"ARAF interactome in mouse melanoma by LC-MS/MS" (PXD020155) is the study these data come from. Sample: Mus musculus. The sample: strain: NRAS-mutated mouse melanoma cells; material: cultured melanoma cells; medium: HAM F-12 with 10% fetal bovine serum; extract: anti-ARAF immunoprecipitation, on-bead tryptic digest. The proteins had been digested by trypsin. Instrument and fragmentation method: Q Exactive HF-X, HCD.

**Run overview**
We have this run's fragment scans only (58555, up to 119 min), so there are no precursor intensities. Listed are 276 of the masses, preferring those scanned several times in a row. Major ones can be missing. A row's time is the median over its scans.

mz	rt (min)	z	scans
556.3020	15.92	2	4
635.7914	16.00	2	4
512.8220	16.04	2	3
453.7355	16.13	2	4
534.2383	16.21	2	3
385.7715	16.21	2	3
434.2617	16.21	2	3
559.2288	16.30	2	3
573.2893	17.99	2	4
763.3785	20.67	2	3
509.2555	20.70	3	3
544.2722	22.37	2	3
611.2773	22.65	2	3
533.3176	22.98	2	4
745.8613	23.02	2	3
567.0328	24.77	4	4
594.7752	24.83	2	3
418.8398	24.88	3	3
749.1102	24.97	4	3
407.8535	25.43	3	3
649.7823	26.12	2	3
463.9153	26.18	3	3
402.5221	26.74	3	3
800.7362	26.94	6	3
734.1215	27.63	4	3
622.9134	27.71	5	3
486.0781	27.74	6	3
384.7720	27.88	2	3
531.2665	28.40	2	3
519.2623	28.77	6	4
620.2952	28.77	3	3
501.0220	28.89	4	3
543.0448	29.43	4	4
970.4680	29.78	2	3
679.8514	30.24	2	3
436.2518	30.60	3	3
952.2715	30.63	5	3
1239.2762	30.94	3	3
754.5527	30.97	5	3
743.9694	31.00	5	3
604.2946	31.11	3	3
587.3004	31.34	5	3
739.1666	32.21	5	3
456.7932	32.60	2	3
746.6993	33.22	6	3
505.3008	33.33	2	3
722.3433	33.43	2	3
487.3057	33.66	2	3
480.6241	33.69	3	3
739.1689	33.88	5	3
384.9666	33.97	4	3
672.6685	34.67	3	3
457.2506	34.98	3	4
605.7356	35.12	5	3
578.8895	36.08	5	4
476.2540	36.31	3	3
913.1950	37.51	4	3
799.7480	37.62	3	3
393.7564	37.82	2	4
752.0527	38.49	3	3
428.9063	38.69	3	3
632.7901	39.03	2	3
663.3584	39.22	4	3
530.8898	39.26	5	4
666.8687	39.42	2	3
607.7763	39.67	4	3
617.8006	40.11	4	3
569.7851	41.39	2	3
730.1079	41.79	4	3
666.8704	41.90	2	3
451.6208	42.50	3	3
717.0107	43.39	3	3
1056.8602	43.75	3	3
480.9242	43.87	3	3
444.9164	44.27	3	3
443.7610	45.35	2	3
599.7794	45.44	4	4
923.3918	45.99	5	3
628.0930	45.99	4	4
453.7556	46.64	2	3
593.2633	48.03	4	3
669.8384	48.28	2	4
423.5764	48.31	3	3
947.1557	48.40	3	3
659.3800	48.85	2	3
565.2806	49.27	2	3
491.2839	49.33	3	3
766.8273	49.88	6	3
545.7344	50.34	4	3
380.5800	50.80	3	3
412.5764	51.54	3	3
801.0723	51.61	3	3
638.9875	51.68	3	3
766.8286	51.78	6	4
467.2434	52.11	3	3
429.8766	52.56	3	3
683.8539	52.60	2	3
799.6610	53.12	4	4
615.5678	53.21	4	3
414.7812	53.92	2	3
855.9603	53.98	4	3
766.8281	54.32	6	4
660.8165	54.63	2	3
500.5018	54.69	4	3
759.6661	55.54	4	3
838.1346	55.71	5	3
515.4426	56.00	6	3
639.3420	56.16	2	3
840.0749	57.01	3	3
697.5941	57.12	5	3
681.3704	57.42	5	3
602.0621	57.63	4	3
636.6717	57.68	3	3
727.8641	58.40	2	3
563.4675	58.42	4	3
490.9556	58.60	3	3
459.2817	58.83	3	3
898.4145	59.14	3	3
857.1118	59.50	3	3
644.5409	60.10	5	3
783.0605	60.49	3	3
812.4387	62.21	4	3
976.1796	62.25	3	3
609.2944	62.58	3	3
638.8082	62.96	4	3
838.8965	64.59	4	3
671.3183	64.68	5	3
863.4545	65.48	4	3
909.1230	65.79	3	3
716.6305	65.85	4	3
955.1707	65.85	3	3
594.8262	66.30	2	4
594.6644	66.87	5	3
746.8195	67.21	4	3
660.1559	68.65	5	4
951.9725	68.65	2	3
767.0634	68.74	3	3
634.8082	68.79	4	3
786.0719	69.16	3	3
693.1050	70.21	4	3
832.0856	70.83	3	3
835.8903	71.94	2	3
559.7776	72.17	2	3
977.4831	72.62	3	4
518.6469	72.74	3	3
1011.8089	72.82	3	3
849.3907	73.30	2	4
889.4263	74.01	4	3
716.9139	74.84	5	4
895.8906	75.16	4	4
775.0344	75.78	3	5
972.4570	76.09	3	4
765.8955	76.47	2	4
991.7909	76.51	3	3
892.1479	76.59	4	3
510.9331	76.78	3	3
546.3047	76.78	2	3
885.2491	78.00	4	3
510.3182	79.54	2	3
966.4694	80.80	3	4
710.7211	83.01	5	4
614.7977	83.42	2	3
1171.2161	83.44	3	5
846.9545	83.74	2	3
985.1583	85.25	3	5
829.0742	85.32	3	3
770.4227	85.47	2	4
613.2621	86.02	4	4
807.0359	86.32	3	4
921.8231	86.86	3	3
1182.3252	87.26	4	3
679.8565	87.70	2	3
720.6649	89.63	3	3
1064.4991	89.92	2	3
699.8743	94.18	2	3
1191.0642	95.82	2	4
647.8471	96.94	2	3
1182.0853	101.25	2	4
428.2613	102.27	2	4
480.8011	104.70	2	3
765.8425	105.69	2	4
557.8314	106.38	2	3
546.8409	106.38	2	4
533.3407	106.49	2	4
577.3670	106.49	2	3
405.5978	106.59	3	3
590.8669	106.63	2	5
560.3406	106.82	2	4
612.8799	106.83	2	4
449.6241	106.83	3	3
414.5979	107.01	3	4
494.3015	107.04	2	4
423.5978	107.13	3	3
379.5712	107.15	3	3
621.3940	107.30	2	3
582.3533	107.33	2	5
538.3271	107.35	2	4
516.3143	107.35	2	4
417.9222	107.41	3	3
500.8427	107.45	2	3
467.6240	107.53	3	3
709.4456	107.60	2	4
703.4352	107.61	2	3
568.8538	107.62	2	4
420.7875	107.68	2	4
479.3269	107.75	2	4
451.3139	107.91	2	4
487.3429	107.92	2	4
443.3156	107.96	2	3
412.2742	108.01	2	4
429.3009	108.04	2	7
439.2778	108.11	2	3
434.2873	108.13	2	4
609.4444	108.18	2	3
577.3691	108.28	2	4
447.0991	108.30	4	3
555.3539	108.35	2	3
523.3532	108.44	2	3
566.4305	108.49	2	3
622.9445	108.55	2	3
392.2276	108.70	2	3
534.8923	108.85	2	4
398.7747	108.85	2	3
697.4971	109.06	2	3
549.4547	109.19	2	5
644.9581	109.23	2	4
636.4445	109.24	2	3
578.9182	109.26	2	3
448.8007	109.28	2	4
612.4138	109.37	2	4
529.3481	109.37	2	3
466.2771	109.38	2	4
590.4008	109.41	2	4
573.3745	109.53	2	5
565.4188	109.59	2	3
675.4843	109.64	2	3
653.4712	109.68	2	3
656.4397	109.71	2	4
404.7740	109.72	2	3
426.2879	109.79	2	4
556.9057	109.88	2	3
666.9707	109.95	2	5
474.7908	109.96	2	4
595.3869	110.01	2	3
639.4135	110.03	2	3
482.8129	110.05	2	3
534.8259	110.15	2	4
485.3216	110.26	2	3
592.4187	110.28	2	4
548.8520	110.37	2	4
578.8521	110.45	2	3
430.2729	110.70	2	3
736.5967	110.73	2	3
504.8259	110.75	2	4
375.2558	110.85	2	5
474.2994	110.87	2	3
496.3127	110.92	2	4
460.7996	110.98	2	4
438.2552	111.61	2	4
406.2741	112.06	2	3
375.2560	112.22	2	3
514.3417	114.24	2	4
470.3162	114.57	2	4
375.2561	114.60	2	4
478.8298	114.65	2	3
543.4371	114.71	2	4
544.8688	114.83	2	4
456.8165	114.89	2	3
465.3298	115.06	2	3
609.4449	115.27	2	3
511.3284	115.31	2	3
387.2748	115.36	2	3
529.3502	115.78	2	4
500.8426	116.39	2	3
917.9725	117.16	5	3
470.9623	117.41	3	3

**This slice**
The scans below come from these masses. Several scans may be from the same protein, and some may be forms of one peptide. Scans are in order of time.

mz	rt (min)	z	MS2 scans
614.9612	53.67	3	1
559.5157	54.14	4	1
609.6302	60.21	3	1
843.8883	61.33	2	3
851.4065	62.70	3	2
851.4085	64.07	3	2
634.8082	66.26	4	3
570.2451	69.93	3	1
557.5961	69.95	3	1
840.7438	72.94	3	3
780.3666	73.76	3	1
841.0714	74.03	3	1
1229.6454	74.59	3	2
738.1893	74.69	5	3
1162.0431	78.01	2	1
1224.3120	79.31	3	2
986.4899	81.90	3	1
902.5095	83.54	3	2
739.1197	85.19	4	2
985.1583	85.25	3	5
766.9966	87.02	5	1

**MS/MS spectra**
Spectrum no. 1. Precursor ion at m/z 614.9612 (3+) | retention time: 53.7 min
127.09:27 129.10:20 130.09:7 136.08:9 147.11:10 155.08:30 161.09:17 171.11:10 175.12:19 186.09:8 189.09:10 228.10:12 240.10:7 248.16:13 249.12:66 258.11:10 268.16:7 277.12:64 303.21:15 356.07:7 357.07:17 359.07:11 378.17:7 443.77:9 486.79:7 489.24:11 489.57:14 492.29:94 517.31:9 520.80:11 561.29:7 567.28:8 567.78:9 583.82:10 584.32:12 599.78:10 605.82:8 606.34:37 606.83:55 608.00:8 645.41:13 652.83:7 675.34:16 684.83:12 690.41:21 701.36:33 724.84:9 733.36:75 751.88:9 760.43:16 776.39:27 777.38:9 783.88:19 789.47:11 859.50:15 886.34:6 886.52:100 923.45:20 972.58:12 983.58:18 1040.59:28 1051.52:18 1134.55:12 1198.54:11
Fragment ions: 175.12 = y1 +R; 303.21 = y2 +K; 561.29 = y4 +EE; 675.34 = y5 +N; 776.39 = y6 +T; 923.45 = y7 +F; 1051.52 = y8 +Q; 1198.54 = y9 +M[+15.9949]; 599.78 = y9++; 684.83 = y11++ +GI; 733.36 = y12++ +P; 489.24 = y12+++; 783.88 = y13++ +T; 277.12 = b2 +FE; 378.17 = b3 +T; 1134.55 = y9-CH4SO; 567.78 = y9-CH4SO++; 652.83 = y11-CH4SO++; 701.36 = y12-CH4SO++; 724.84 = y12-NH3++; 751.88 = y13-CH4SO++; 249.12 = a2; 268.16 = int. PGI; 489.57 = y12+++ iso1
Assignment: FETPGIM[+15.9949]QFTNEEKR
Match probability: 99%
Source protein: 2-oxoglutarate dehydrogenase complex component E1 (Ogdh, Q60597)

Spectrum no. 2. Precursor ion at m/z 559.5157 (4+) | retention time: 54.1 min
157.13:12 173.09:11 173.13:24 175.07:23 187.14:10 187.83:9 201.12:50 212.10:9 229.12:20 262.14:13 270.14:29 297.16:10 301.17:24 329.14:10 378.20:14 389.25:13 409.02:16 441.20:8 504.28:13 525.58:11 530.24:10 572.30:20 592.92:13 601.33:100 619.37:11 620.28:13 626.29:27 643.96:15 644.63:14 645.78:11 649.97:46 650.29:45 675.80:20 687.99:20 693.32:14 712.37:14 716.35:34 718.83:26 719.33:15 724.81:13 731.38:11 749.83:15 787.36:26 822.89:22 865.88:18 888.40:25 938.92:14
Fragment ions: 262.14 = y2 +DK; 572.30 = y5 +PNV; 718.83 = y13++; 787.36 = y14++ +H; 822.89 = y15++ +A; 888.40 = y16++ +M; 938.92 = y17++ +T; 626.29 = y17+++; 649.97 = y18+++ +A; 175.07 = b2 +SS; 270.14 = b3-H2O; 329.14 = int. NVD
Assignment: SSLATMAHAQSLVEAQPNVDK + a calcium ion in place of two protons (+37.947 Da) (site open)
Match probability: 40%
Source protein: 2-oxoglutarate dehydrogenase complex component E1 (Ogdh, Q60597), if the peptide is right

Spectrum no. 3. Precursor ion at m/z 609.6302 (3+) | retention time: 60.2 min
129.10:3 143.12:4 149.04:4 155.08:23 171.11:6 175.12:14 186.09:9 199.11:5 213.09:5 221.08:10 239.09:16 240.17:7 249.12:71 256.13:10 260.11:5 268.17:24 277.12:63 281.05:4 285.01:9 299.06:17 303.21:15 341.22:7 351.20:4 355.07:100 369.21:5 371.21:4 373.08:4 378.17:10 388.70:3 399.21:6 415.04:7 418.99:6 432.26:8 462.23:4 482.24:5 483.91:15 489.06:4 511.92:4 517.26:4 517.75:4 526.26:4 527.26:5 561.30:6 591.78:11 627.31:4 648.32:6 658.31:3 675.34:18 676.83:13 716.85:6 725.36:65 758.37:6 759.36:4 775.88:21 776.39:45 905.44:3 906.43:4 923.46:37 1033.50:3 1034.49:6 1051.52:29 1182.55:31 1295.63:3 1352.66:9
Relative to scan 1, this peptide measures about 15.99 Da lighter. Recurring here: scan 1's b3, y1, y2, y4, y5, y6, y7 and y8. Moved by the same mass, divided by the ion's charge: scan 1's y9 to 1182.55, y9++ to 591.78, y11++ to 676.83, y12++ to 725.36, y12+++ to 483.91.
Fragment ions: 175.12 = y1 +R; 303.21 = y2 +K; 432.26 = y3 +E; 561.30 = y4 +E; 675.34 = y5 +N; 776.39 = y6 +T; 388.70 = y6++; 923.46 = y7 +F; 462.23 = y7++; 1051.52 = y8 +Q; 526.26 = y8++; 1182.55 = y9 +M; 591.78 = y9++; 648.32 = y10++ +I; 1352.66 = y11 +G; 676.83 = y11++; 725.36 = y12++ +P; 483.91 = y12+++; 775.88 = y13++ +T; 277.12 = b2 +FE; 378.17 = b3 +T; 658.31 = y5-NH3; 759.36 = y6-NH3; 905.44 = y7-H2O; 906.43 = y7-NH3; 1034.49 = y8-NH3; 517.26 = y8-H2O++; 517.75 = y8-NH3++; 716.85 = y12-NH3++; 627.31 = b6-H2O; 249.12 = a2; 143.12 = int. GI-CO; 155.08 = int. PG; 171.11 = int. GI; 199.11 = int. TP; 256.13 = int. TPG; 260.11 = int. MQ; 268.17 = int. PGI; 369.21 = int. TPGI; 399.21 = int. PGIM
Assignment: FETPGIMQFTNEEKR
Match probability: 99%
Source protein: 2-oxoglutarate dehydrogenase complex component E1 (Ogdh, Q60597)

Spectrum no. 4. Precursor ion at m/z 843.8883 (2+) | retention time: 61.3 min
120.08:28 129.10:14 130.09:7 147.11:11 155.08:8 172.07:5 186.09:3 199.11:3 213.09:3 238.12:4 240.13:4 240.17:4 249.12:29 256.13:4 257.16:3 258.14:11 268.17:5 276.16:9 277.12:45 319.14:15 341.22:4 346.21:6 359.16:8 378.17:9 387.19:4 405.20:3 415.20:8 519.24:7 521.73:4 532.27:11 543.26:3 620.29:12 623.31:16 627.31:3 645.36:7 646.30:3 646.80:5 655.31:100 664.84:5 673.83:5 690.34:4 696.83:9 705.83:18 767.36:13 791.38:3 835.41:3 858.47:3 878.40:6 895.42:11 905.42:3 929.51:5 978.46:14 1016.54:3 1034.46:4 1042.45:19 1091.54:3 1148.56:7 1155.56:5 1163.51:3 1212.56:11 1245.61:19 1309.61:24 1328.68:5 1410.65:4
Relative to scan 1, this peptide measures about 156.10 Da lighter. Shared peaks include that scan's b2 and b3. Shifted by that mass: that scan's y2 to 147.11 (y1 here), y4 to 405.20 (y3 here), y5 to 519.24 (y4 here), y6 to 620.29 (y5 here), y7 to 767.36 (y6 here).
Fragment ions: 147.11 = y1 +K; 276.16 = y2 +E; 405.20 = y3 +E; 519.24 = y4 +N; 620.29 = y5 +T; 767.36 = y6 +F; 895.42 = y7 +Q; 1042.45 = y8 +M[+15.9949]; 521.73 = y8++; 1212.56 = y10 +GI; 1309.61 = y11 +P; 655.31 = y11++; 705.83 = y12++ +T; 277.12 = b2 +FE; 378.17 = b3 +T; 129.10 = y1-H2O; 130.09 = y1-NH3; 258.14 = y2-H2O; 387.19 = y3-H2O; 878.40 = y7-NH3; 978.46 = y8-CH4SO; 1091.54 = y9-CH4SO; 1148.56 = y10-CH4SO; 1245.61 = y11-CH4SO; 623.31 = y11-CH4SO++; 646.80 = y11-NH3++; 673.83 = y12-CH4SO++; 696.83 = y12-H2O++; 627.31 = b6-H2O; 249.12 = a2; 155.08 = int. PG; 199.11 = int. TP; 238.12 = int. TPG-H2O; 256.13 = int. TPG; 268.17 = int. PGI; 415.20 = int. PGIM[+15.9949]; 543.26 = int. PGIM[+15.9949]Q; 120.08 = Imm-F
Assignment: FETPGIM[+15.9949]QFTNEEK
Match probability: 99%
Source protein: 2-oxoglutarate dehydrogenase complex component E1 (Ogdh, Q60597)

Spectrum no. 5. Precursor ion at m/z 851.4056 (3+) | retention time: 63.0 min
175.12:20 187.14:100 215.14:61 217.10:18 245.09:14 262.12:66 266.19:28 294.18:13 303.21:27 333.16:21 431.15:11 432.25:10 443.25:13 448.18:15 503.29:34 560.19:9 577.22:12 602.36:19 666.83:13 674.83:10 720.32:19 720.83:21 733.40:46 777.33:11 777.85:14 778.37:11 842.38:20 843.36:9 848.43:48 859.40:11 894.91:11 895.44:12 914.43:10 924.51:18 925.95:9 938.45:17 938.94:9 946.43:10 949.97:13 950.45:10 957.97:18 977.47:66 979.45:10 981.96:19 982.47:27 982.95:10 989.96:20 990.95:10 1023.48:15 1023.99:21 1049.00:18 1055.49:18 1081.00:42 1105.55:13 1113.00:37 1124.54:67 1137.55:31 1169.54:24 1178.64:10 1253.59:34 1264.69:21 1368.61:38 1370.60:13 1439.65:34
Fragment ions: 175.12 = y1 +R; 666.83 = y11++; 938.45 = y17++; 981.96 = y18++ +S; 1055.49 = y19++ +M[+15.9949]; 1113.00 = y20++ +D; 1169.54 = y21++ +I; 215.14 = b2 +TI; 443.25 = b4 +ID; 949.97 = y18-CH4SO++; 1023.48 = y19-CH4SO++; 1081.00 = y20-CH4SO++; 187.14 = a2; 982.47 = y18++ iso1; 1023.99 = y19-CH4SO++ iso1
Assignment: TIIDM[+15.9949]SSANGVDYVIM[+15.9949]GMPHRGR
Match probability: 45%
Competing matches: TIIDM[+15.9949]SSANGVDYVIMGM[+15.9949]PHRGR (confidence 40%); TIIDMSSANGVDYVIM[+15.9949]GM[+15.9949]PHRGR (confidence 5%)
Source protein: 2-oxoglutarate dehydrogenase complex component E1 (Ogdh, Q60597)
Further peaks fit a co-eluting peptide: FNADEFEDMVAEKR, charge 2, m/z 850.88; its peaks: 262.12 = b2; 303.21 = y2; 333.16 = b3; 448.18 = b4; 503.29 = y4; 577.22 = b5; 602.36 = y5; 733.40 = y6; 848.43 = y7; 977.47 = y8; 1124.54 = y9; 1253.59 = y10; 1368.61 = y11; 1439.65 = y12

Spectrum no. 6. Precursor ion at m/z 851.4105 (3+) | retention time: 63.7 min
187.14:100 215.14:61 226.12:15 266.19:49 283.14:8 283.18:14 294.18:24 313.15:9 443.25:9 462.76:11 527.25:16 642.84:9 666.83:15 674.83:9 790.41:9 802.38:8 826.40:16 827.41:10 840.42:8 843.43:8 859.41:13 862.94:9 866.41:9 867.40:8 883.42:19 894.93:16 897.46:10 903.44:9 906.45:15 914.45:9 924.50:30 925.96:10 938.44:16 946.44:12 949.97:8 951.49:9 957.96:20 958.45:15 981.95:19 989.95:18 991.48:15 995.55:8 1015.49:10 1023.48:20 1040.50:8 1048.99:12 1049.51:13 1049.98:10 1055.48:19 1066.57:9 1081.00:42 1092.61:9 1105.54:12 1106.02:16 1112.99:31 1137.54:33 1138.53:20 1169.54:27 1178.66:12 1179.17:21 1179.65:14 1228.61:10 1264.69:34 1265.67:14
Fragment ions: 826.40 = y7; 666.83 = y11++; 802.38 = y14++ +GVD; 859.41 = y15++ +N; 894.93 = y16++ +A; 938.44 = y17++ +S; 981.95 = y18++ +S; 1055.48 = y19++ +M[+15.9949]; 1112.99 = y20++ +D; 1169.54 = y21++ +I; 215.14 = b2 +TI; 443.25 = b4 +ID; 1105.54 = b11; 527.25 = y9-NH3++; 827.41 = y15-CH4SO++; 1023.48 = y19-CH4SO++; 1081.00 = y20-CH4SO++; 187.14 = a2
Assignment: TIIDM[+15.9949]SSANGVDYVIMGM[+15.9949]PHRGR
Match probability: 75%
Competing matches: TIIDM[+15.9949]SSANGVDYVIM[+15.9949]GMPHRGR (confidence 25%)
Source protein: 2-oxoglutarate dehydrogenase complex component E1 (Ogdh, Q60597)

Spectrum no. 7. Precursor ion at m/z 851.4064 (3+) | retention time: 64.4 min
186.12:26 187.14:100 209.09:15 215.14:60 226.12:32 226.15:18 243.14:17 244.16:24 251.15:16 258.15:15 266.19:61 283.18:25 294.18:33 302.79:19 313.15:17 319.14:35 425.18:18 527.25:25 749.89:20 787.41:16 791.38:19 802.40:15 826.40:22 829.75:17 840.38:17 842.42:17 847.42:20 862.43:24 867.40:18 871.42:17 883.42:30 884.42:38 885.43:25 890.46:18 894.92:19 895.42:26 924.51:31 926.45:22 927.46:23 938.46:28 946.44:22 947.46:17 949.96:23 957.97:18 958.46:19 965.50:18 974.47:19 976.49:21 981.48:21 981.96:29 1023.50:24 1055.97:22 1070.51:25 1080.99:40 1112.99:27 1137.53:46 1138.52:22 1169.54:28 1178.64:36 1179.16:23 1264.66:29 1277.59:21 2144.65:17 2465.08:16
Fragment ions: 826.40 = y7; 1070.51 = y9 +IM; 802.40 = y14++; 894.92 = y16++ +AN; 938.46 = y17++ +S; 981.96 = y18++ +S; 1112.99 = y20++ +DM[+15.9949]; 1169.54 = y21++ +I; 215.14 = b2 +TI; 949.96 = y18-CH4SO++; 1137.53 = y21-CH4SO++; 885.43 = b9-CH4SO; 187.14 = a2; 895.42 = y16++ iso1
Assignment: TIIDM[+15.9949]SSANGVDYVIMGM[+15.9949]PHRGR
Match probability: 65%
Competing matches: TIIDM[+15.9949]SSANGVDYVIM[+15.9949]GMPHRGR (confidence 25%)
Source protein: 2-oxoglutarate dehydrogenase complex component E1 (Ogdh, Q60597)

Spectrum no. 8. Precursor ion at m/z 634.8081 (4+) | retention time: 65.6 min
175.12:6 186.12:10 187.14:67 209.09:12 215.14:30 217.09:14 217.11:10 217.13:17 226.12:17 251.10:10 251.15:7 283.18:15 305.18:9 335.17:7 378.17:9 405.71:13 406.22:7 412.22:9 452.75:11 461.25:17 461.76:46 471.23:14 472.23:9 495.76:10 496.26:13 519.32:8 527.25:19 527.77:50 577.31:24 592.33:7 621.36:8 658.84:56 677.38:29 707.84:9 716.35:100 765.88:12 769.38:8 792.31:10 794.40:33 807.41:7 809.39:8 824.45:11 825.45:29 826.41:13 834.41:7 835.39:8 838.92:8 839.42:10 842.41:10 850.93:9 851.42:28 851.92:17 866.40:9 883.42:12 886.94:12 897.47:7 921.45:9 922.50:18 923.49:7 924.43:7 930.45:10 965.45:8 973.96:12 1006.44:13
Fragment ions: 175.12 = y1 +R; 405.71 = y7++; 471.23 = y8++ +M; 527.77 = y9++ +I; 577.31 = y10++ +V; 658.84 = y11++ +Y; 716.35 = y12++ +D; 765.88 = y13++ +V; 794.40 = y14++ +G; 851.42 = y15++ +N; 886.94 = y16++ +A; 930.45 = y17++ +S; 973.96 = y18++ +S; 215.14 = b2 +TI; 835.39 = b8; 1006.44 = b10 +NG; 924.43 = y8-NH3; 707.84 = y12-NH3++; 842.41 = y15-H2O++; 921.45 = y17-H2O++; 965.45 = y18-NH3++; 187.14 = a2; 378.17 = int. VDY
Assignment: TIIDM[+15.9949]SSANGVDYVIMGMPHRGR
Match probability: 99%
Source protein: 2-oxoglutarate dehydrogenase complex component E1 (Ogdh, Q60597)

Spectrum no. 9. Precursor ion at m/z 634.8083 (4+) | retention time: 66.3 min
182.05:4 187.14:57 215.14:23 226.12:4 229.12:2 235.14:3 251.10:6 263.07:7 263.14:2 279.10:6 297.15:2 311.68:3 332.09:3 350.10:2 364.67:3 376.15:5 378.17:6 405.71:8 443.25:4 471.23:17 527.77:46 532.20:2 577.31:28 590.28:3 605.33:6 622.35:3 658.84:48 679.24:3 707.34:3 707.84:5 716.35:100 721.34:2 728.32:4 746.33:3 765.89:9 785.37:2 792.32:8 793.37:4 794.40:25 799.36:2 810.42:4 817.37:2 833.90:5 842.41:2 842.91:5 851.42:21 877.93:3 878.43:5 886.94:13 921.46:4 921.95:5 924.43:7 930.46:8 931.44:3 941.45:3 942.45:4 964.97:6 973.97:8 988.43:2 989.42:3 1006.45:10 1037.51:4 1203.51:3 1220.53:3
Same precursor as scan 8. Shared peaks include that scan's y11++, y12++, y13++, y14++, y15++, y16++, y17++ and y18++.
Fragment ions: 622.35 = y5; 311.68 = y5++; 810.42 = y7 +GM; 405.71 = y7++; 941.45 = y8 +M; 471.23 = y8++; 527.77 = y9++ +I; 577.31 = y10++ +V; 658.84 = y11++ +Y; 716.35 = y12++ +D; 765.89 = y13++ +V; 794.40 = y14++ +G; 851.42 = y15++ +N; 886.94 = y16++ +A; 930.46 = y17++ +S; 973.97 = y18++ +S; 215.14 = b2 +TI; 443.25 = b4 +ID; 590.28 = b5 +M[+15.9949]; 1006.45 = b10; 605.33 = y5-NH3; 924.43 = y8-NH3; 1037.51 = y9-NH3; 707.34 = y12-H2O++; 707.84 = y12-NH3++; 842.41 = y15-H2O++; 842.91 = y15-NH3++; 877.93 = y16-H2O++; 878.43 = y16-NH3++; 964.97 = y18-H2O++; 746.33 = b7-H2O; 817.37 = b8-H2O; 942.45 = b10-CH4SO; 988.43 = b10-H2O; 989.42 = b10-NH3; 1203.51 = b12-NH3; 187.14 = a2; 229.12 = int. ID; 235.14 = int. YV-CO; 251.10 = int. DY-CO; 263.07 = int. DM[+15.9949]; 263.14 = int. YV; 279.10 = int. DY; 332.09 = int. DM[+15.9949]S-H2O; 350.10 = int. DM[+15.9949]S; 376.15 = int. IDM[+15.9949]; 378.17 = int. VDY
Assignment: TIIDM[+15.9949]SSANGVDYVIMGMPHRGR
Match probability: 99%
Source protein: 2-oxoglutarate dehydrogenase complex component E1 (Ogdh, Q60597)

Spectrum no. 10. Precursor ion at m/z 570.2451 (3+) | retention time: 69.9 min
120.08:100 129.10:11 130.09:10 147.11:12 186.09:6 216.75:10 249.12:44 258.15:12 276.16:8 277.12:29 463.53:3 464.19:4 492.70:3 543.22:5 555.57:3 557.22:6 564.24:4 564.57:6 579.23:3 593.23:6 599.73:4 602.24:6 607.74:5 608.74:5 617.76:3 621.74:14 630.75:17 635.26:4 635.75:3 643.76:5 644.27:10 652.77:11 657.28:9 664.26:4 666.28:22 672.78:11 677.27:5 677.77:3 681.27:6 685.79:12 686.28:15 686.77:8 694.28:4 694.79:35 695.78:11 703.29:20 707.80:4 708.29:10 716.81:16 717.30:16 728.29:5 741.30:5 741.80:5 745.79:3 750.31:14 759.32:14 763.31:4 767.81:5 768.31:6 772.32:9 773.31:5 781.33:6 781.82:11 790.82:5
Fragment ions: 147.11 = y1 +K; 276.16 = y2 +E; 617.76 = y10++; 666.28 = y11++ +P; 716.81 = y12++ +T; 781.33 = y13++ +E; 277.12 = b2 +FE; 129.10 = y1-H2O; 130.09 = y1-NH3; 258.15 = y2-H2O; 657.28 = y11-H2O++; 707.80 = y12-H2O++; 772.32 = y13-H2O++; 249.12 = a2; 564.24 = prec-H2O+++; 564.57 = prec-NH3+++; 120.08 = Imm-F
Assignment: FETPGIMQFTNEEK, carrying a calcium ion in place of two protons (+37.947 Da) at an undetermined site
Match probability: 40%
Source protein: 2-oxoglutarate dehydrogenase complex component E1 (Ogdh, Q60597), if the peptide is right

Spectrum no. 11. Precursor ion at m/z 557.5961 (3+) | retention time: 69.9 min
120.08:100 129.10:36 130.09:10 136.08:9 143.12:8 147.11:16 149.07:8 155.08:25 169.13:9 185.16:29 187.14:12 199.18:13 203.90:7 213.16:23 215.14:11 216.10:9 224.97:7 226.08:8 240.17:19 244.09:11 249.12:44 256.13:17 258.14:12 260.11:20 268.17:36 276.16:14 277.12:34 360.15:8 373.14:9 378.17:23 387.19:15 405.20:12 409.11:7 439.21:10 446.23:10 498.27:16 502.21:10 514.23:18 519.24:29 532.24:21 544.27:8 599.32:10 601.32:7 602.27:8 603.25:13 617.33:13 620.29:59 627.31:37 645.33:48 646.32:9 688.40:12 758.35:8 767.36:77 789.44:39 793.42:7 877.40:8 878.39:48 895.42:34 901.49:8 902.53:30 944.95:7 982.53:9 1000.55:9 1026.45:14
Compared with scan 4, this peptide measures about 16.00 Da lighter. The peaks in common include scan 4's b3, y1, y2, y3, y4, y5, y6 and y7. Shifted by that mass: scan 4's y8 to 1026.45.
Fragment ions: 147.11 = y1 +K; 276.16 = y2 +E; 405.20 = y3 +E; 519.24 = y4 +N; 620.29 = y5 +T; 767.36 = y6 +F; 895.42 = y7 +Q; 1026.45 = y8 +M; 277.12 = b2 +FE; 378.17 = b3 +T; 532.24 = b5 +PG; 645.33 = b6 +I; 129.10 = y1-H2O; 130.09 = y1-NH3; 258.14 = y2-H2O; 387.19 = y3-H2O; 502.21 = y4-NH3; 878.39 = y7-NH3; 439.21 = y7-H2O++; 360.15 = b3-H2O; 514.23 = b5-H2O; 627.31 = b6-H2O; 758.35 = b7-H2O; 249.12 = a2; 617.33 = a6; 155.08 = int. PG; 216.10 = int. TN; 226.08 = int. NE-H2O; 244.09 = int. NE; 256.13 = int. TPG; 260.11 = int. MQ; 268.17 = int. PGI; 373.14 = int. NEE; 120.08 = Imm-F
Assignment: FETPGIMQFTNEEK
Match probability: 99%
Source protein: 2-oxoglutarate dehydrogenase complex component E1 (Ogdh, Q60597)

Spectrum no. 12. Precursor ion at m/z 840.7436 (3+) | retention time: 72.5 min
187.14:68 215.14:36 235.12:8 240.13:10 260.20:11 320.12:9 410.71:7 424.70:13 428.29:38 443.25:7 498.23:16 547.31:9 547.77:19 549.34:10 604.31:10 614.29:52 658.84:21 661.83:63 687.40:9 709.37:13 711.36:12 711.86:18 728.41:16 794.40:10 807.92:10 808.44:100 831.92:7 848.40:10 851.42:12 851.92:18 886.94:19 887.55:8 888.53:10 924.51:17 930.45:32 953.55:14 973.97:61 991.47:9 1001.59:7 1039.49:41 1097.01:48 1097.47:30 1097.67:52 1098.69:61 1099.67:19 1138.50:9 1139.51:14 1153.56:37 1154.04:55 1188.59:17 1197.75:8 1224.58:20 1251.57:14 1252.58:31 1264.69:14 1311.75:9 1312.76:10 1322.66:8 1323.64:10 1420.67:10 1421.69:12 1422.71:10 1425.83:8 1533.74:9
Relative to scan 8, this peptide measures about 15.99 Da lighter. Shared peaks include scan 8's b2, y11++, y14++, y15++, y16++, y17++ and y18++.
Fragment ions: 658.84 = y11++; 794.40 = y14++ +GVD; 851.42 = y15++ +N; 886.94 = y16++ +A; 930.45 = y17++ +S; 973.97 = y18++ +S; 1039.49 = y19++ +M; 1097.01 = y20++ +D; 1153.56 = y21++ +I; 215.14 = b2 +TI; 443.25 = b4 +ID; 187.14 = a2; 851.92 = y15++ iso1
Assignment: TIIDMSSANGVDYVIMGMPHRGR
Match probability: 90%
Source protein: 2-oxoglutarate dehydrogenase complex component E1 (Ogdh, Q60597)

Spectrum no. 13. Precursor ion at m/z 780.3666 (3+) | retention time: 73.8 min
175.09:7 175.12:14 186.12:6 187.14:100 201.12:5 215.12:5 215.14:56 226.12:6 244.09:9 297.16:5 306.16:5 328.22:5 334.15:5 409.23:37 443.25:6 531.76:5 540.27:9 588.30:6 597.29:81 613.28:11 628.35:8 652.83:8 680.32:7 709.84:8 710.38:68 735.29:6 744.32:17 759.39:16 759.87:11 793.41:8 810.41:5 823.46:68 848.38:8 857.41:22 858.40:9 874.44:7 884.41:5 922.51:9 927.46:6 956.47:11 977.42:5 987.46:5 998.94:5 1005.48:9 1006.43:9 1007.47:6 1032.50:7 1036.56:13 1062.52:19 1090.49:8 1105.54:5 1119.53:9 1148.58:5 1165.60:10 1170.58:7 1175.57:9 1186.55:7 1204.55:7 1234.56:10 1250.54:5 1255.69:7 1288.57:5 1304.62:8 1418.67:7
Against scan 9, this peptide measures about 197.13 Da lighter. The peaks in common include scan 9's b2 and b4. Moved by the same mass: scan 9's y8 to 744.32 (y6 here).
Fragment ions: 175.12 = y1 +R; 409.23 = y3 +PH; 540.27 = y4 +M; 597.29 = y5 +G; 744.32 = y6 +M[+15.9949]; 857.41 = y7 +I; 956.47 = y8 +V; 1119.53 = y9 +Y; 1234.56 = y10 +D; 1006.43 = y18++; 215.14 = b2 +TI; 328.22 = b3 +I; 443.25 = b4 +D; 1105.54 = b11; 680.32 = y6-CH4SO; 793.41 = y7-CH4SO; 1418.67 = b14-CH4SO; 187.14 = a2
Assignment: TIIDM[+15.9949]SSANGVDYVIM[+15.9949]GMPHR
Match probability: 98%
Source protein: 2-oxoglutarate dehydrogenase complex component E1 (Ogdh, Q60597)

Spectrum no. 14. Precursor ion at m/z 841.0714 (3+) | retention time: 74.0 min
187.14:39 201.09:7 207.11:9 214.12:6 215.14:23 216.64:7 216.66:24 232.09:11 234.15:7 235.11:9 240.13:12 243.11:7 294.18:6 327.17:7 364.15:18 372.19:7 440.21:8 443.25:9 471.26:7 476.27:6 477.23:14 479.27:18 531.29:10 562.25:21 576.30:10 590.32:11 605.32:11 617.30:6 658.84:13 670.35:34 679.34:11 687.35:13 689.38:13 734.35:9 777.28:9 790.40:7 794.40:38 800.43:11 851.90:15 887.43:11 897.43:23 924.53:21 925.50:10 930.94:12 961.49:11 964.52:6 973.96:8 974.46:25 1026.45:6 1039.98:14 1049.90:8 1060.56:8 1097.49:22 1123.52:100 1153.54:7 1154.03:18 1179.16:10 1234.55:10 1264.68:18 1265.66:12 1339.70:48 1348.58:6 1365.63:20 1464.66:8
Compared with scan 12, the neutral mass is about 0.98 Da heavier. Recurring here: scan 12's b2, y11++ and y14++. Shifted by that mass, divided by the ion's charge: that scan's y15++ to 851.90, y16++ to 887.43, y17++ to 930.94, y18++ to 974.46, y19++ to 1039.98.
Fragment ions: 658.84 = y11++; 794.40 = y14++ +GVD; 851.90 = y15++ +N[+0.9840]; 887.43 = y16++ +A; 930.94 = y17++ +S; 974.46 = y18++ +S; 1039.98 = y19++ +M; 1097.49 = y20++ +D; 1154.03 = y21++ +I; 215.14 = b2 +TI; 187.14 = a2; 477.23 = int. VDYV
Assignment: TIIDMSSAN[+0.9840]GVDYVIMGMPHRGR
Match probability: 90%
Source protein: 2-oxoglutarate dehydrogenase complex component E1 (Ogdh, Q60597)

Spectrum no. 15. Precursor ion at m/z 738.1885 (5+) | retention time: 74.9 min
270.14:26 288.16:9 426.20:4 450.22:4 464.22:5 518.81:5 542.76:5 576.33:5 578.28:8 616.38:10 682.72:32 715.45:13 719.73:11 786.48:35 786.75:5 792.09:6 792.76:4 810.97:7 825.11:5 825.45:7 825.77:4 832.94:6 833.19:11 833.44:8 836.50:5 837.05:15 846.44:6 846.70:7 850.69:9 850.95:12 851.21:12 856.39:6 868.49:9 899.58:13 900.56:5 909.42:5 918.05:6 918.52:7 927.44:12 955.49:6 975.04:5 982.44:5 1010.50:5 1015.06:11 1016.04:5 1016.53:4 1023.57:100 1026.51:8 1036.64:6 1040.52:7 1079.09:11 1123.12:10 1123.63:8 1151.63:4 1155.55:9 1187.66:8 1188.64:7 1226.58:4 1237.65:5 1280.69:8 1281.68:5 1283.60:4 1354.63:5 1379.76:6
Fragment ions: 616.38 = y5; 715.45 = y6 +V; 786.48 = y7 +A; 899.58 = y8 +L; 1036.64 = y9 +H; 518.81 = y9++; 1151.63 = y10 +D; 576.33 = y10++; 1280.69 = y11 +E; 1379.76 = y12 +V; 810.97 = y14++ +KL; 868.49 = y15++ +D; 975.04 = y17++ +NV; 1023.57 = y18++ +P; 682.72 = y18+++; 1123.12 = y20++ +AQ; 1187.66 = y21++ +E; 792.09 = y21+++; 825.11 = y22+++ +V; 288.16 = b3 +SSL; 1015.06 = y18-NH3++; 1079.09 = y19-NH3++; 270.14 = b3-H2O; 426.20 = int. EAQP
Assignment: SSLATM[+15.9949]AHAQSLVEAQPNVDKLVEDHLAVQSLIR
Match probability: 90%
Source protein: 2-oxoglutarate dehydrogenase complex component E1 (Ogdh, Q60597)

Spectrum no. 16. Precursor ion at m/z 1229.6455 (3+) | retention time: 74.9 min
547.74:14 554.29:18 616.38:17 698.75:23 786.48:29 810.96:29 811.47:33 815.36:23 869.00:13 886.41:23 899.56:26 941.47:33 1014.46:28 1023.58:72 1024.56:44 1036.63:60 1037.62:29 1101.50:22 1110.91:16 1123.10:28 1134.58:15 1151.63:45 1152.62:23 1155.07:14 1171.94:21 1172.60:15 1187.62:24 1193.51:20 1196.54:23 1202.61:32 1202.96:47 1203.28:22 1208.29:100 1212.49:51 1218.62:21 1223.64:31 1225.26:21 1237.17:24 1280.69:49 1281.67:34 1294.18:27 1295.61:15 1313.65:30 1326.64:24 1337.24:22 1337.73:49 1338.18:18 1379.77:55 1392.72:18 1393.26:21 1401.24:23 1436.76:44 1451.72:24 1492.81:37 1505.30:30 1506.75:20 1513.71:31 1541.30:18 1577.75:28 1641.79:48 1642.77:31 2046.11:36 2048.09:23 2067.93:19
Same neutral mass as scan 15, at another charge and at about the same time. Shared peaks include that scan's y8, y9, y10, y11, y12, y14++, y18++ and y20++.
Fragment ions: 616.38 = y5; 786.48 = y7 +AV; 899.56 = y8 +L; 1036.63 = y9 +H; 1151.63 = y10 +D; 1280.69 = y11 +E; 1379.77 = y12 +V; 1492.81 = y13 +L; 810.96 = y14++ +K; 2046.11 = y18; 1023.58 = y18++; 1123.10 = y20++ +AQ; 1187.62 = y21++ +E; 1237.17 = y22++ +V; 1337.24 = y24++ +SL; 1401.24 = y25++ +Q; 1436.76 = y26++ +A; 1505.30 = y27++ +H; 815.36 = b8; 886.41 = b9 +A; 1014.46 = b10 +Q; 1101.50 = b11 +S; 1313.65 = b13 +LV; 1513.71 = b15 +EA; 1641.79 = b16 +Q; 1392.72 = y25-NH3++; 1196.54 = b12-H2O; 1223.64 = prec-H2O+++; 554.29 = int. PNVDK; 811.47 = y14++ iso1
Assignment: SSLATM[+15.9949]AHAQSLVEAQPNVDKLVEDHLAVQSLIR
Match probability: 99%
Source protein: 2-oxoglutarate dehydrogenase complex component E1 (Ogdh, Q60597)

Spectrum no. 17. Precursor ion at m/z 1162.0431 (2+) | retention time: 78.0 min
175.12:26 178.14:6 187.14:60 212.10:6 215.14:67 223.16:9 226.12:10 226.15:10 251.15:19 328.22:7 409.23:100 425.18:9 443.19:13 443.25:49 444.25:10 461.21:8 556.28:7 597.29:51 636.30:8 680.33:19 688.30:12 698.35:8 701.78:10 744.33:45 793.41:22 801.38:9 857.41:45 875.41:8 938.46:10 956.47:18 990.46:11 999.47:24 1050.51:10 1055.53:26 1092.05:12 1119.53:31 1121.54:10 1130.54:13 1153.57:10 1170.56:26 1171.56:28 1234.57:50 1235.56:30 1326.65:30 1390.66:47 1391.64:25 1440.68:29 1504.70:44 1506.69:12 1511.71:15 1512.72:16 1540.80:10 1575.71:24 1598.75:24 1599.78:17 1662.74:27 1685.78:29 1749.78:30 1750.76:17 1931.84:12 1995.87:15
Compared with scan 13, this peptide measures about 16.01 Da lighter. Shared peaks include that scan's b4, y1, y3, y5, y6, y7, y8 and y10.
Fragment ions: 175.12 = y1 +R; 409.23 = y3 +PH; 597.29 = y5 +GM; 744.33 = y6 +M[+15.9949]; 857.41 = y7 +I; 956.47 = y8 +V; 1234.57 = y10 +DY; 1390.66 = y12 +GV; 1504.70 = y13 +N; 875.41 = y16++ +SSA; 1995.87 = y18 +DM; 215.14 = b2 +TI; 328.22 = b3 +I; 443.25 = b4 +D; 990.46 = b10; 680.33 = y6-CH4SO; 793.41 = y7-CH4SO; 556.28 = b5-H2O; 801.38 = b8-H2O; 187.14 = a2
Assignment: TIIDMSSANGVDYVIM[+15.9949]GMPHR
Match probability: 90%
Competing matches: TIIDMSSANGVDYVIMGM[+15.9949]PHR (confidence 5%)
Source protein: 2-oxoglutarate dehydrogenase complex component E1 (Ogdh, Q60597)

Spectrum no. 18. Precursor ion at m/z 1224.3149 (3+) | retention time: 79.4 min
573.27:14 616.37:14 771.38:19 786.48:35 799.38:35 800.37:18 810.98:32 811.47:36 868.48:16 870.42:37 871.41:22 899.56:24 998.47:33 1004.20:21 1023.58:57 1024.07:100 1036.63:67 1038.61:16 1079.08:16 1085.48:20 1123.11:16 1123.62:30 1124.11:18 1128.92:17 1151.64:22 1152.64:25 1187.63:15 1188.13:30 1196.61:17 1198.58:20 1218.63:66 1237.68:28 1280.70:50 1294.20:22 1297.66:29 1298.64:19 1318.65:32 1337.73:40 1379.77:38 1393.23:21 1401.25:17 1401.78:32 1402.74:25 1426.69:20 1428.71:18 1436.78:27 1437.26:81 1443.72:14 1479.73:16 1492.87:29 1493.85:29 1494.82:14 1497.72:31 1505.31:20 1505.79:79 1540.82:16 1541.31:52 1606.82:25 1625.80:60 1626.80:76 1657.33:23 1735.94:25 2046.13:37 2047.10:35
Compared with scan 15, this peptide measures about 15.98 Da lighter. Shared peaks include that scan's y9, y10, y11, y12, y14++, y15++, y18++ and y20++.
Fragment ions: 616.37 = y5; 786.48 = y7 +AV; 899.56 = y8 +L; 1036.63 = y9 +H; 1151.64 = y10 +D; 1280.70 = y11 +E; 1379.77 = y12 +V; 1492.87 = y13 +L; 810.98 = y14++ +K; 1735.94 = y15 +D; 868.48 = y15++; 2046.13 = y18 +PNV; 1023.58 = y18++; 1123.11 = y20++ +AQ; 1187.63 = y21++ +E; 1401.25 = y25++; 1436.78 = y26++ +A; 1505.31 = y27++ +H; 1540.82 = y28++ +A; 799.38 = b8; 870.42 = b9 +A; 998.47 = b10 +Q; 1085.48 = b11 +S; 1198.58 = b12 +L; 1297.66 = b13 +V; 1426.69 = b14 +E; 1497.72 = b15 +A; 1625.80 = b16 +Q; 1079.08 = y19-NH3++; 573.27 = b6-H2O; 1479.73 = b15-H2O; 1626.80 = b31-H2O++; 771.38 = a8; 1218.63 = prec-NH3+++; 811.47 = y14++ iso1; 1024.07 = y18++ iso1; 1123.62 = y20++ iso1; 1152.64 = y10 iso1; 1188.13 = y21++ iso1; 1541.31 = y28++ iso1
Assignment: SSLATMAHAQSLVEAQPNVDKLVEDHLAVQSLIR
Match probability: 99%
Source protein: 2-oxoglutarate dehydrogenase complex component E1 (Ogdh, Q60597)

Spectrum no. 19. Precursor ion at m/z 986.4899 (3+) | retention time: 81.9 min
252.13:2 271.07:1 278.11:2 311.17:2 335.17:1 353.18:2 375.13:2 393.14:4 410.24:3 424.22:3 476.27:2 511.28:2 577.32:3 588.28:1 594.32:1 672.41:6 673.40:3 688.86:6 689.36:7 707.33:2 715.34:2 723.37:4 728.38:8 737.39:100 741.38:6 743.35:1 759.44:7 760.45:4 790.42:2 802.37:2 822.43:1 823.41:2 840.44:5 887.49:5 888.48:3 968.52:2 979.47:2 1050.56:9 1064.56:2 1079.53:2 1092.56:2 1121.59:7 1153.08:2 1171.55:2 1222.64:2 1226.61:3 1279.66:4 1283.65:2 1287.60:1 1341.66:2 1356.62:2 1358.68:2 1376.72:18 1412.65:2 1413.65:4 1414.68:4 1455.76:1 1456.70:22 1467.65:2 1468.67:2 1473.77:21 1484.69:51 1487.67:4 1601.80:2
Fragment ions: 672.41 = y6; 759.44 = y7 +S; 887.49 = y8 +Q; 1050.56 = y9 +Y; 1121.59 = y10 +A; 1222.64 = y11 +T; 1279.66 = y12 +G; 1376.72 = y13 +P; 688.86 = y13++; 1473.77 = y14 +P; 737.39 = y14++; 1153.08 = y22++; 1226.61 = y23++ +F; 278.11 = b2 +SW[+3.9949]; 393.14 = b3 +D; 1171.55 = b9; 1356.62 = b11 +NA; 1413.65 = b12 +G; 707.33 = b12++; 1484.69 = b13 +A; 1455.76 = y14-H2O; 728.38 = y14-H2O++; 375.13 = b3-H2O; 1467.65 = b13-NH3; 1456.70 = a13; 252.13 = int. PPG; 353.18 = int. PPGT; 424.22 = int. PPGTA; 689.36 = y13++ iso1
Assignment: SW[+3.9949]DIFFRNTNAGAPPGTAYQSPLSLSR
Match probability: 85%
Source protein: 2-oxoglutarate dehydrogenase complex component E1 (Ogdh, Q60597)

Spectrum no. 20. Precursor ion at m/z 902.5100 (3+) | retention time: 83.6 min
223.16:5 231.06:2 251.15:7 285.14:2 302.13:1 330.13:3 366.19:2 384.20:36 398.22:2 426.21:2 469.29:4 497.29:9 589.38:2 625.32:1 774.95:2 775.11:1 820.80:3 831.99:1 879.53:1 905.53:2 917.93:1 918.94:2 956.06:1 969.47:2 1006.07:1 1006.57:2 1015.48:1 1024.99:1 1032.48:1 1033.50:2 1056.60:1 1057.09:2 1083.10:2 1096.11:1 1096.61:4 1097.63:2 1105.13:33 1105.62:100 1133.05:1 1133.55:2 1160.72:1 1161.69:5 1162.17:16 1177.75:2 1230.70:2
Fragment ions: 1177.75 = y10; 589.38 = y10++; 774.95 = y14++; 1006.07 = y18++; 1056.60 = y19++ +T; 1105.13 = y20++ +P; 384.20 = b3 +VFH; 497.29 = b4 +L; 879.53 = y7-NH3; 1160.72 = y10-NH3; 1096.11 = y20-H2O++; 1096.61 = y20-NH3++; 366.19 = b3-H2O; 469.29 = a4; 398.22 = int. FHL; 1057.09 = y19++ iso1
Assignment: VFHLPTTTFIGGQEPALPLREIIR
Match probability: 90%
Source protein: 2-oxoglutarate dehydrogenase complex component E1 (Ogdh, Q60597)

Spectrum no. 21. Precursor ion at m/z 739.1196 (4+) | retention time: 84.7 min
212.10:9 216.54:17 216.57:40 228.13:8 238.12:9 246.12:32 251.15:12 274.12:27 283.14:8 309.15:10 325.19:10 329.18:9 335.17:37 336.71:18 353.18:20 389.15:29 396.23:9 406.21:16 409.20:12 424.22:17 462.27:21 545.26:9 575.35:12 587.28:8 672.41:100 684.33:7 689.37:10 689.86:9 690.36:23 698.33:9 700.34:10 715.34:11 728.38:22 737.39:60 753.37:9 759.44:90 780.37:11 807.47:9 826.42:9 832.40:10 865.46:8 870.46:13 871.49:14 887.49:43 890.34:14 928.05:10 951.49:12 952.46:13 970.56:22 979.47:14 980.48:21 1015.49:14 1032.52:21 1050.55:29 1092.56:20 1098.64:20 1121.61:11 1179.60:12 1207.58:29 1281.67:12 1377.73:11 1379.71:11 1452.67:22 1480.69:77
Compared with scan 19, this peptide measures about 4.00 Da lighter. The peaks in common include that scan's y6, y7, y8 and y14++. Shifted by that mass: that scan's b2 to 274.12, b3 to 389.15, b13 to 1480.69.
Fragment ions: 462.27 = y4; 575.35 = y5 +L; 672.41 = y6 +P; 336.71 = y6++; 759.44 = y7 +S; 887.49 = y8 +Q; 737.39 = y14++; 274.12 = b2 +SW; 389.15 = b3 +D; 952.46 = b7; 1480.69 = b13; 728.38 = y14-H2O++; 246.12 = a2; 353.18 = int. PPGT; 424.22 = int. PPGTA; 587.28 = int. PPGTAY
Assignment: SWDIFFRNTNAGAPPGTAYQSPLSLSR
Match probability: 90%
Source protein: 2-oxoglutarate dehydrogenase complex component E1 (Ogdh, Q60597)

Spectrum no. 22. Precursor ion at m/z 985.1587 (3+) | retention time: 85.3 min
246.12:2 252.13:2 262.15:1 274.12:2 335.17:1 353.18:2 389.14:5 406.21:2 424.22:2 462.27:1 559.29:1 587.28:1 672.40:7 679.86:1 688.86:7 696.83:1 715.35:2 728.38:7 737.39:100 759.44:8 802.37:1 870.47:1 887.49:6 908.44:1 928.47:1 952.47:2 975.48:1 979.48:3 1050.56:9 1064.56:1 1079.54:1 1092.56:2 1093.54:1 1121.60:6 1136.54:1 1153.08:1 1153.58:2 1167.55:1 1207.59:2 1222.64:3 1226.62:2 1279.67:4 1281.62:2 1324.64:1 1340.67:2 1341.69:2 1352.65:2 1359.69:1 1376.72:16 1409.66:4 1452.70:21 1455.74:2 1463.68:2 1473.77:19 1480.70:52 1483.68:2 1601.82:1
The same neutral mass as scan 21, at another charge. The peaks in common include that scan's b3, b7, b13, y4, y6, y7, y8 and y14++.
Fragment ions: 262.15 = y2 +SR; 462.27 = y4 +SL; 672.40 = y6 +PL; 759.44 = y7 +S; 887.49 = y8 +Q; 1050.56 = y9 +Y; 1121.60 = y10 +A; 1222.64 = y11 +T; 1279.67 = y12 +G; 1376.72 = y13 +P; 688.86 = y13++; 1473.77 = y14 +P; 737.39 = y14++; 1601.82 = y16 +GA; 1079.54 = y21++; 1153.08 = y22++ +F; 1226.62 = y23++ +F; 1340.67 = y25++ +DI; 274.12 = b2 +SW; 389.14 = b3 +D; 952.47 = b7; 1167.55 = b9 +NT; 1281.62 = b10 +N; 1352.65 = b11 +A; 1409.66 = b12 +G; 1480.70 = b13 +A; 870.47 = y8-NH3; 1359.69 = y13-NH3; 679.86 = y13-H2O++; 1455.74 = y14-H2O; 728.38 = y14-H2O++; 696.83 = b12-NH3++; 1463.68 = b13-NH3; 908.44 = b17-NH3++; 246.12 = a2; 1324.64 = a11; 1452.70 = a13; 979.48 = prec-NH3+++; 252.13 = int. PPG; 353.18 = int. PPGT; 424.22 = int. PPGTA; 587.28 = int. PPGTAY; 1153.58 = y22++ iso1
Assignment: SWDIFFRNTNAGAPPGTAYQSPLSLSR
Match probability: 99%
Source protein: 2-oxoglutarate dehydrogenase complex component E1 (Ogdh, Q60597)

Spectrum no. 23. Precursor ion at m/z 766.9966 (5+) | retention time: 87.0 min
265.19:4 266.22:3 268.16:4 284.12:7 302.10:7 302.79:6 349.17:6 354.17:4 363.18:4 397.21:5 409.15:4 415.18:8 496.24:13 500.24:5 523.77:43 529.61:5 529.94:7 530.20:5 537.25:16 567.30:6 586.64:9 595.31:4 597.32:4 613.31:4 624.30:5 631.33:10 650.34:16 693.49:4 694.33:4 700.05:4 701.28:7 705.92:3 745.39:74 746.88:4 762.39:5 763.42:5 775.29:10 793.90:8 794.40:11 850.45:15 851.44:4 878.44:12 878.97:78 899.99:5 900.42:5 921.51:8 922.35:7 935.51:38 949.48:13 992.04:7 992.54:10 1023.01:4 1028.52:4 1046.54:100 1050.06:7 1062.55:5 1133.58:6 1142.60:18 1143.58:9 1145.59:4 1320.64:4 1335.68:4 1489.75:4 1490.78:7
Fragment ions: 363.18 = y3 +TDK; 537.25 = y5 +SS; 650.34 = y6 +I; 763.42 = y7 +I; 878.44 = y8 +D; 949.48 = y9 +A; 1046.54 = y10 +P; 523.77 = y10++; 1145.59 = y11 +V; 1062.55 = b9; 1133.58 = b10 +A; 567.30 = b10++; 631.33 = b11++ +Q; 1489.75 = b13 +LD; 745.39 = b13++; 793.90 = b14++ +P; 529.61 = b14+++; 850.45 = b15++ +L; 878.97 = b16++ +G; 935.51 = b17++ +I; 992.04 = b18++ +L; 700.05 = b19+++ +D; 1142.60 = b21++ +AD; 1028.52 = y10-H2O; 268.16 = int. PLG; 284.12 = int. PAD; 302.10 = int. DAD; 397.21 = int. PADI; 415.18 = int. LDAD; 597.32 = int. PADIIS; 529.94 = b14+++ iso1; 794.40 = b14++ iso1; 992.54 = b18++ iso1
Assignment: AYQIRGHHVAQLDPLGILDADLDSSVPADIISSTDK
Match probability: 99%
Source protein: 2-oxoglutarate dehydrogenase complex component E1 (Ogdh, Q60597)

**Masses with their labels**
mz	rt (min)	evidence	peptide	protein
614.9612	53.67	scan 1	FETPGIM[+15.9949]QFTNEEKR	Ogdh
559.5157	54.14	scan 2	SSLATMAHAQSLVEAQPNVDK + a calcium ion in place of two protons (+37.947 Da) (site open) (only a guess)	Ogdh, if the peptide is right
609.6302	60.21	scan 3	FETPGIMQFTNEEKR	Ogdh
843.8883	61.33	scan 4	FETPGIM[+15.9949]QFTNEEK	Ogdh
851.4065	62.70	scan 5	TIIDM[+15.9949]SSANGVDYVIM[+15.9949]GMPHRGR (site uncertain)	Ogdh
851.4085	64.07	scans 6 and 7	TIIDM[+15.9949]SSANGVDYVIMGM[+15.9949]PHRGR (site uncertain)	Ogdh
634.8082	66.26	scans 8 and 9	TIIDM[+15.9949]SSANGVDYVIMGMPHRGR	Ogdh
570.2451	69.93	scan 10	FETPGIMQFTNEEK + a calcium ion in place of two protons (+37.947 Da) (site open) (only a guess)	Ogdh, if the peptide is right
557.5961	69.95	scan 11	FETPGIMQFTNEEK	Ogdh
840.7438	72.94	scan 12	TIIDMSSANGVDYVIMGMPHRGR	Ogdh
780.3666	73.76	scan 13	TIIDM[+15.9949]SSANGVDYVIM[+15.9949]GMPHR	Ogdh
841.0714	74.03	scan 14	TIIDMSSAN[+0.9840]GVDYVIMGMPHRGR	Ogdh
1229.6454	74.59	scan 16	SSLATM[+15.9949]AHAQSLVEAQPNVDKLVEDHLAVQSLIR	Ogdh
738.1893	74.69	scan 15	SSLATM[+15.9949]AHAQSLVEAQPNVDKLVEDHLAVQSLIR	Ogdh
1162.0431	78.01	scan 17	TIIDMSSANGVDYVIM[+15.9949]GMPHR (site uncertain)	Ogdh
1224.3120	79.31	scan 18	SSLATMAHAQSLVEAQPNVDKLVEDHLAVQSLIR	Ogdh
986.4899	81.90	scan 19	SW[+3.9949]DIFFRNTNAGAPPGTAYQSPLSLSR	Ogdh
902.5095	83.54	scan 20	VFHLPTTTFIGGQEPALPLREIIR	Ogdh
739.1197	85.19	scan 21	SWDIFFRNTNAGAPPGTAYQSPLSLSR	Ogdh
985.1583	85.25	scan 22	SWDIFFRNTNAGAPPGTAYQSPLSLSR	Ogdh
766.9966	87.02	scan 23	AYQIRGHHVAQLDPLGILDADLDSSVPADIISSTDK	Ogdh

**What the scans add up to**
- Scans 1, 3, 4, 5, 6, 7, 8, 9, 11, 12, 13, 14, 15, 16, 17, 18, 19, 20, 21, 22 and 23: 8 peptides of 2-oxoglutarate dehydrogenase complex component E1 (Ogdh, Q60597). These scans cover residues 75-171, 185-208, 238-252 and 292-314 of its 1023 residues. Scans 2 and 10 may belong here too.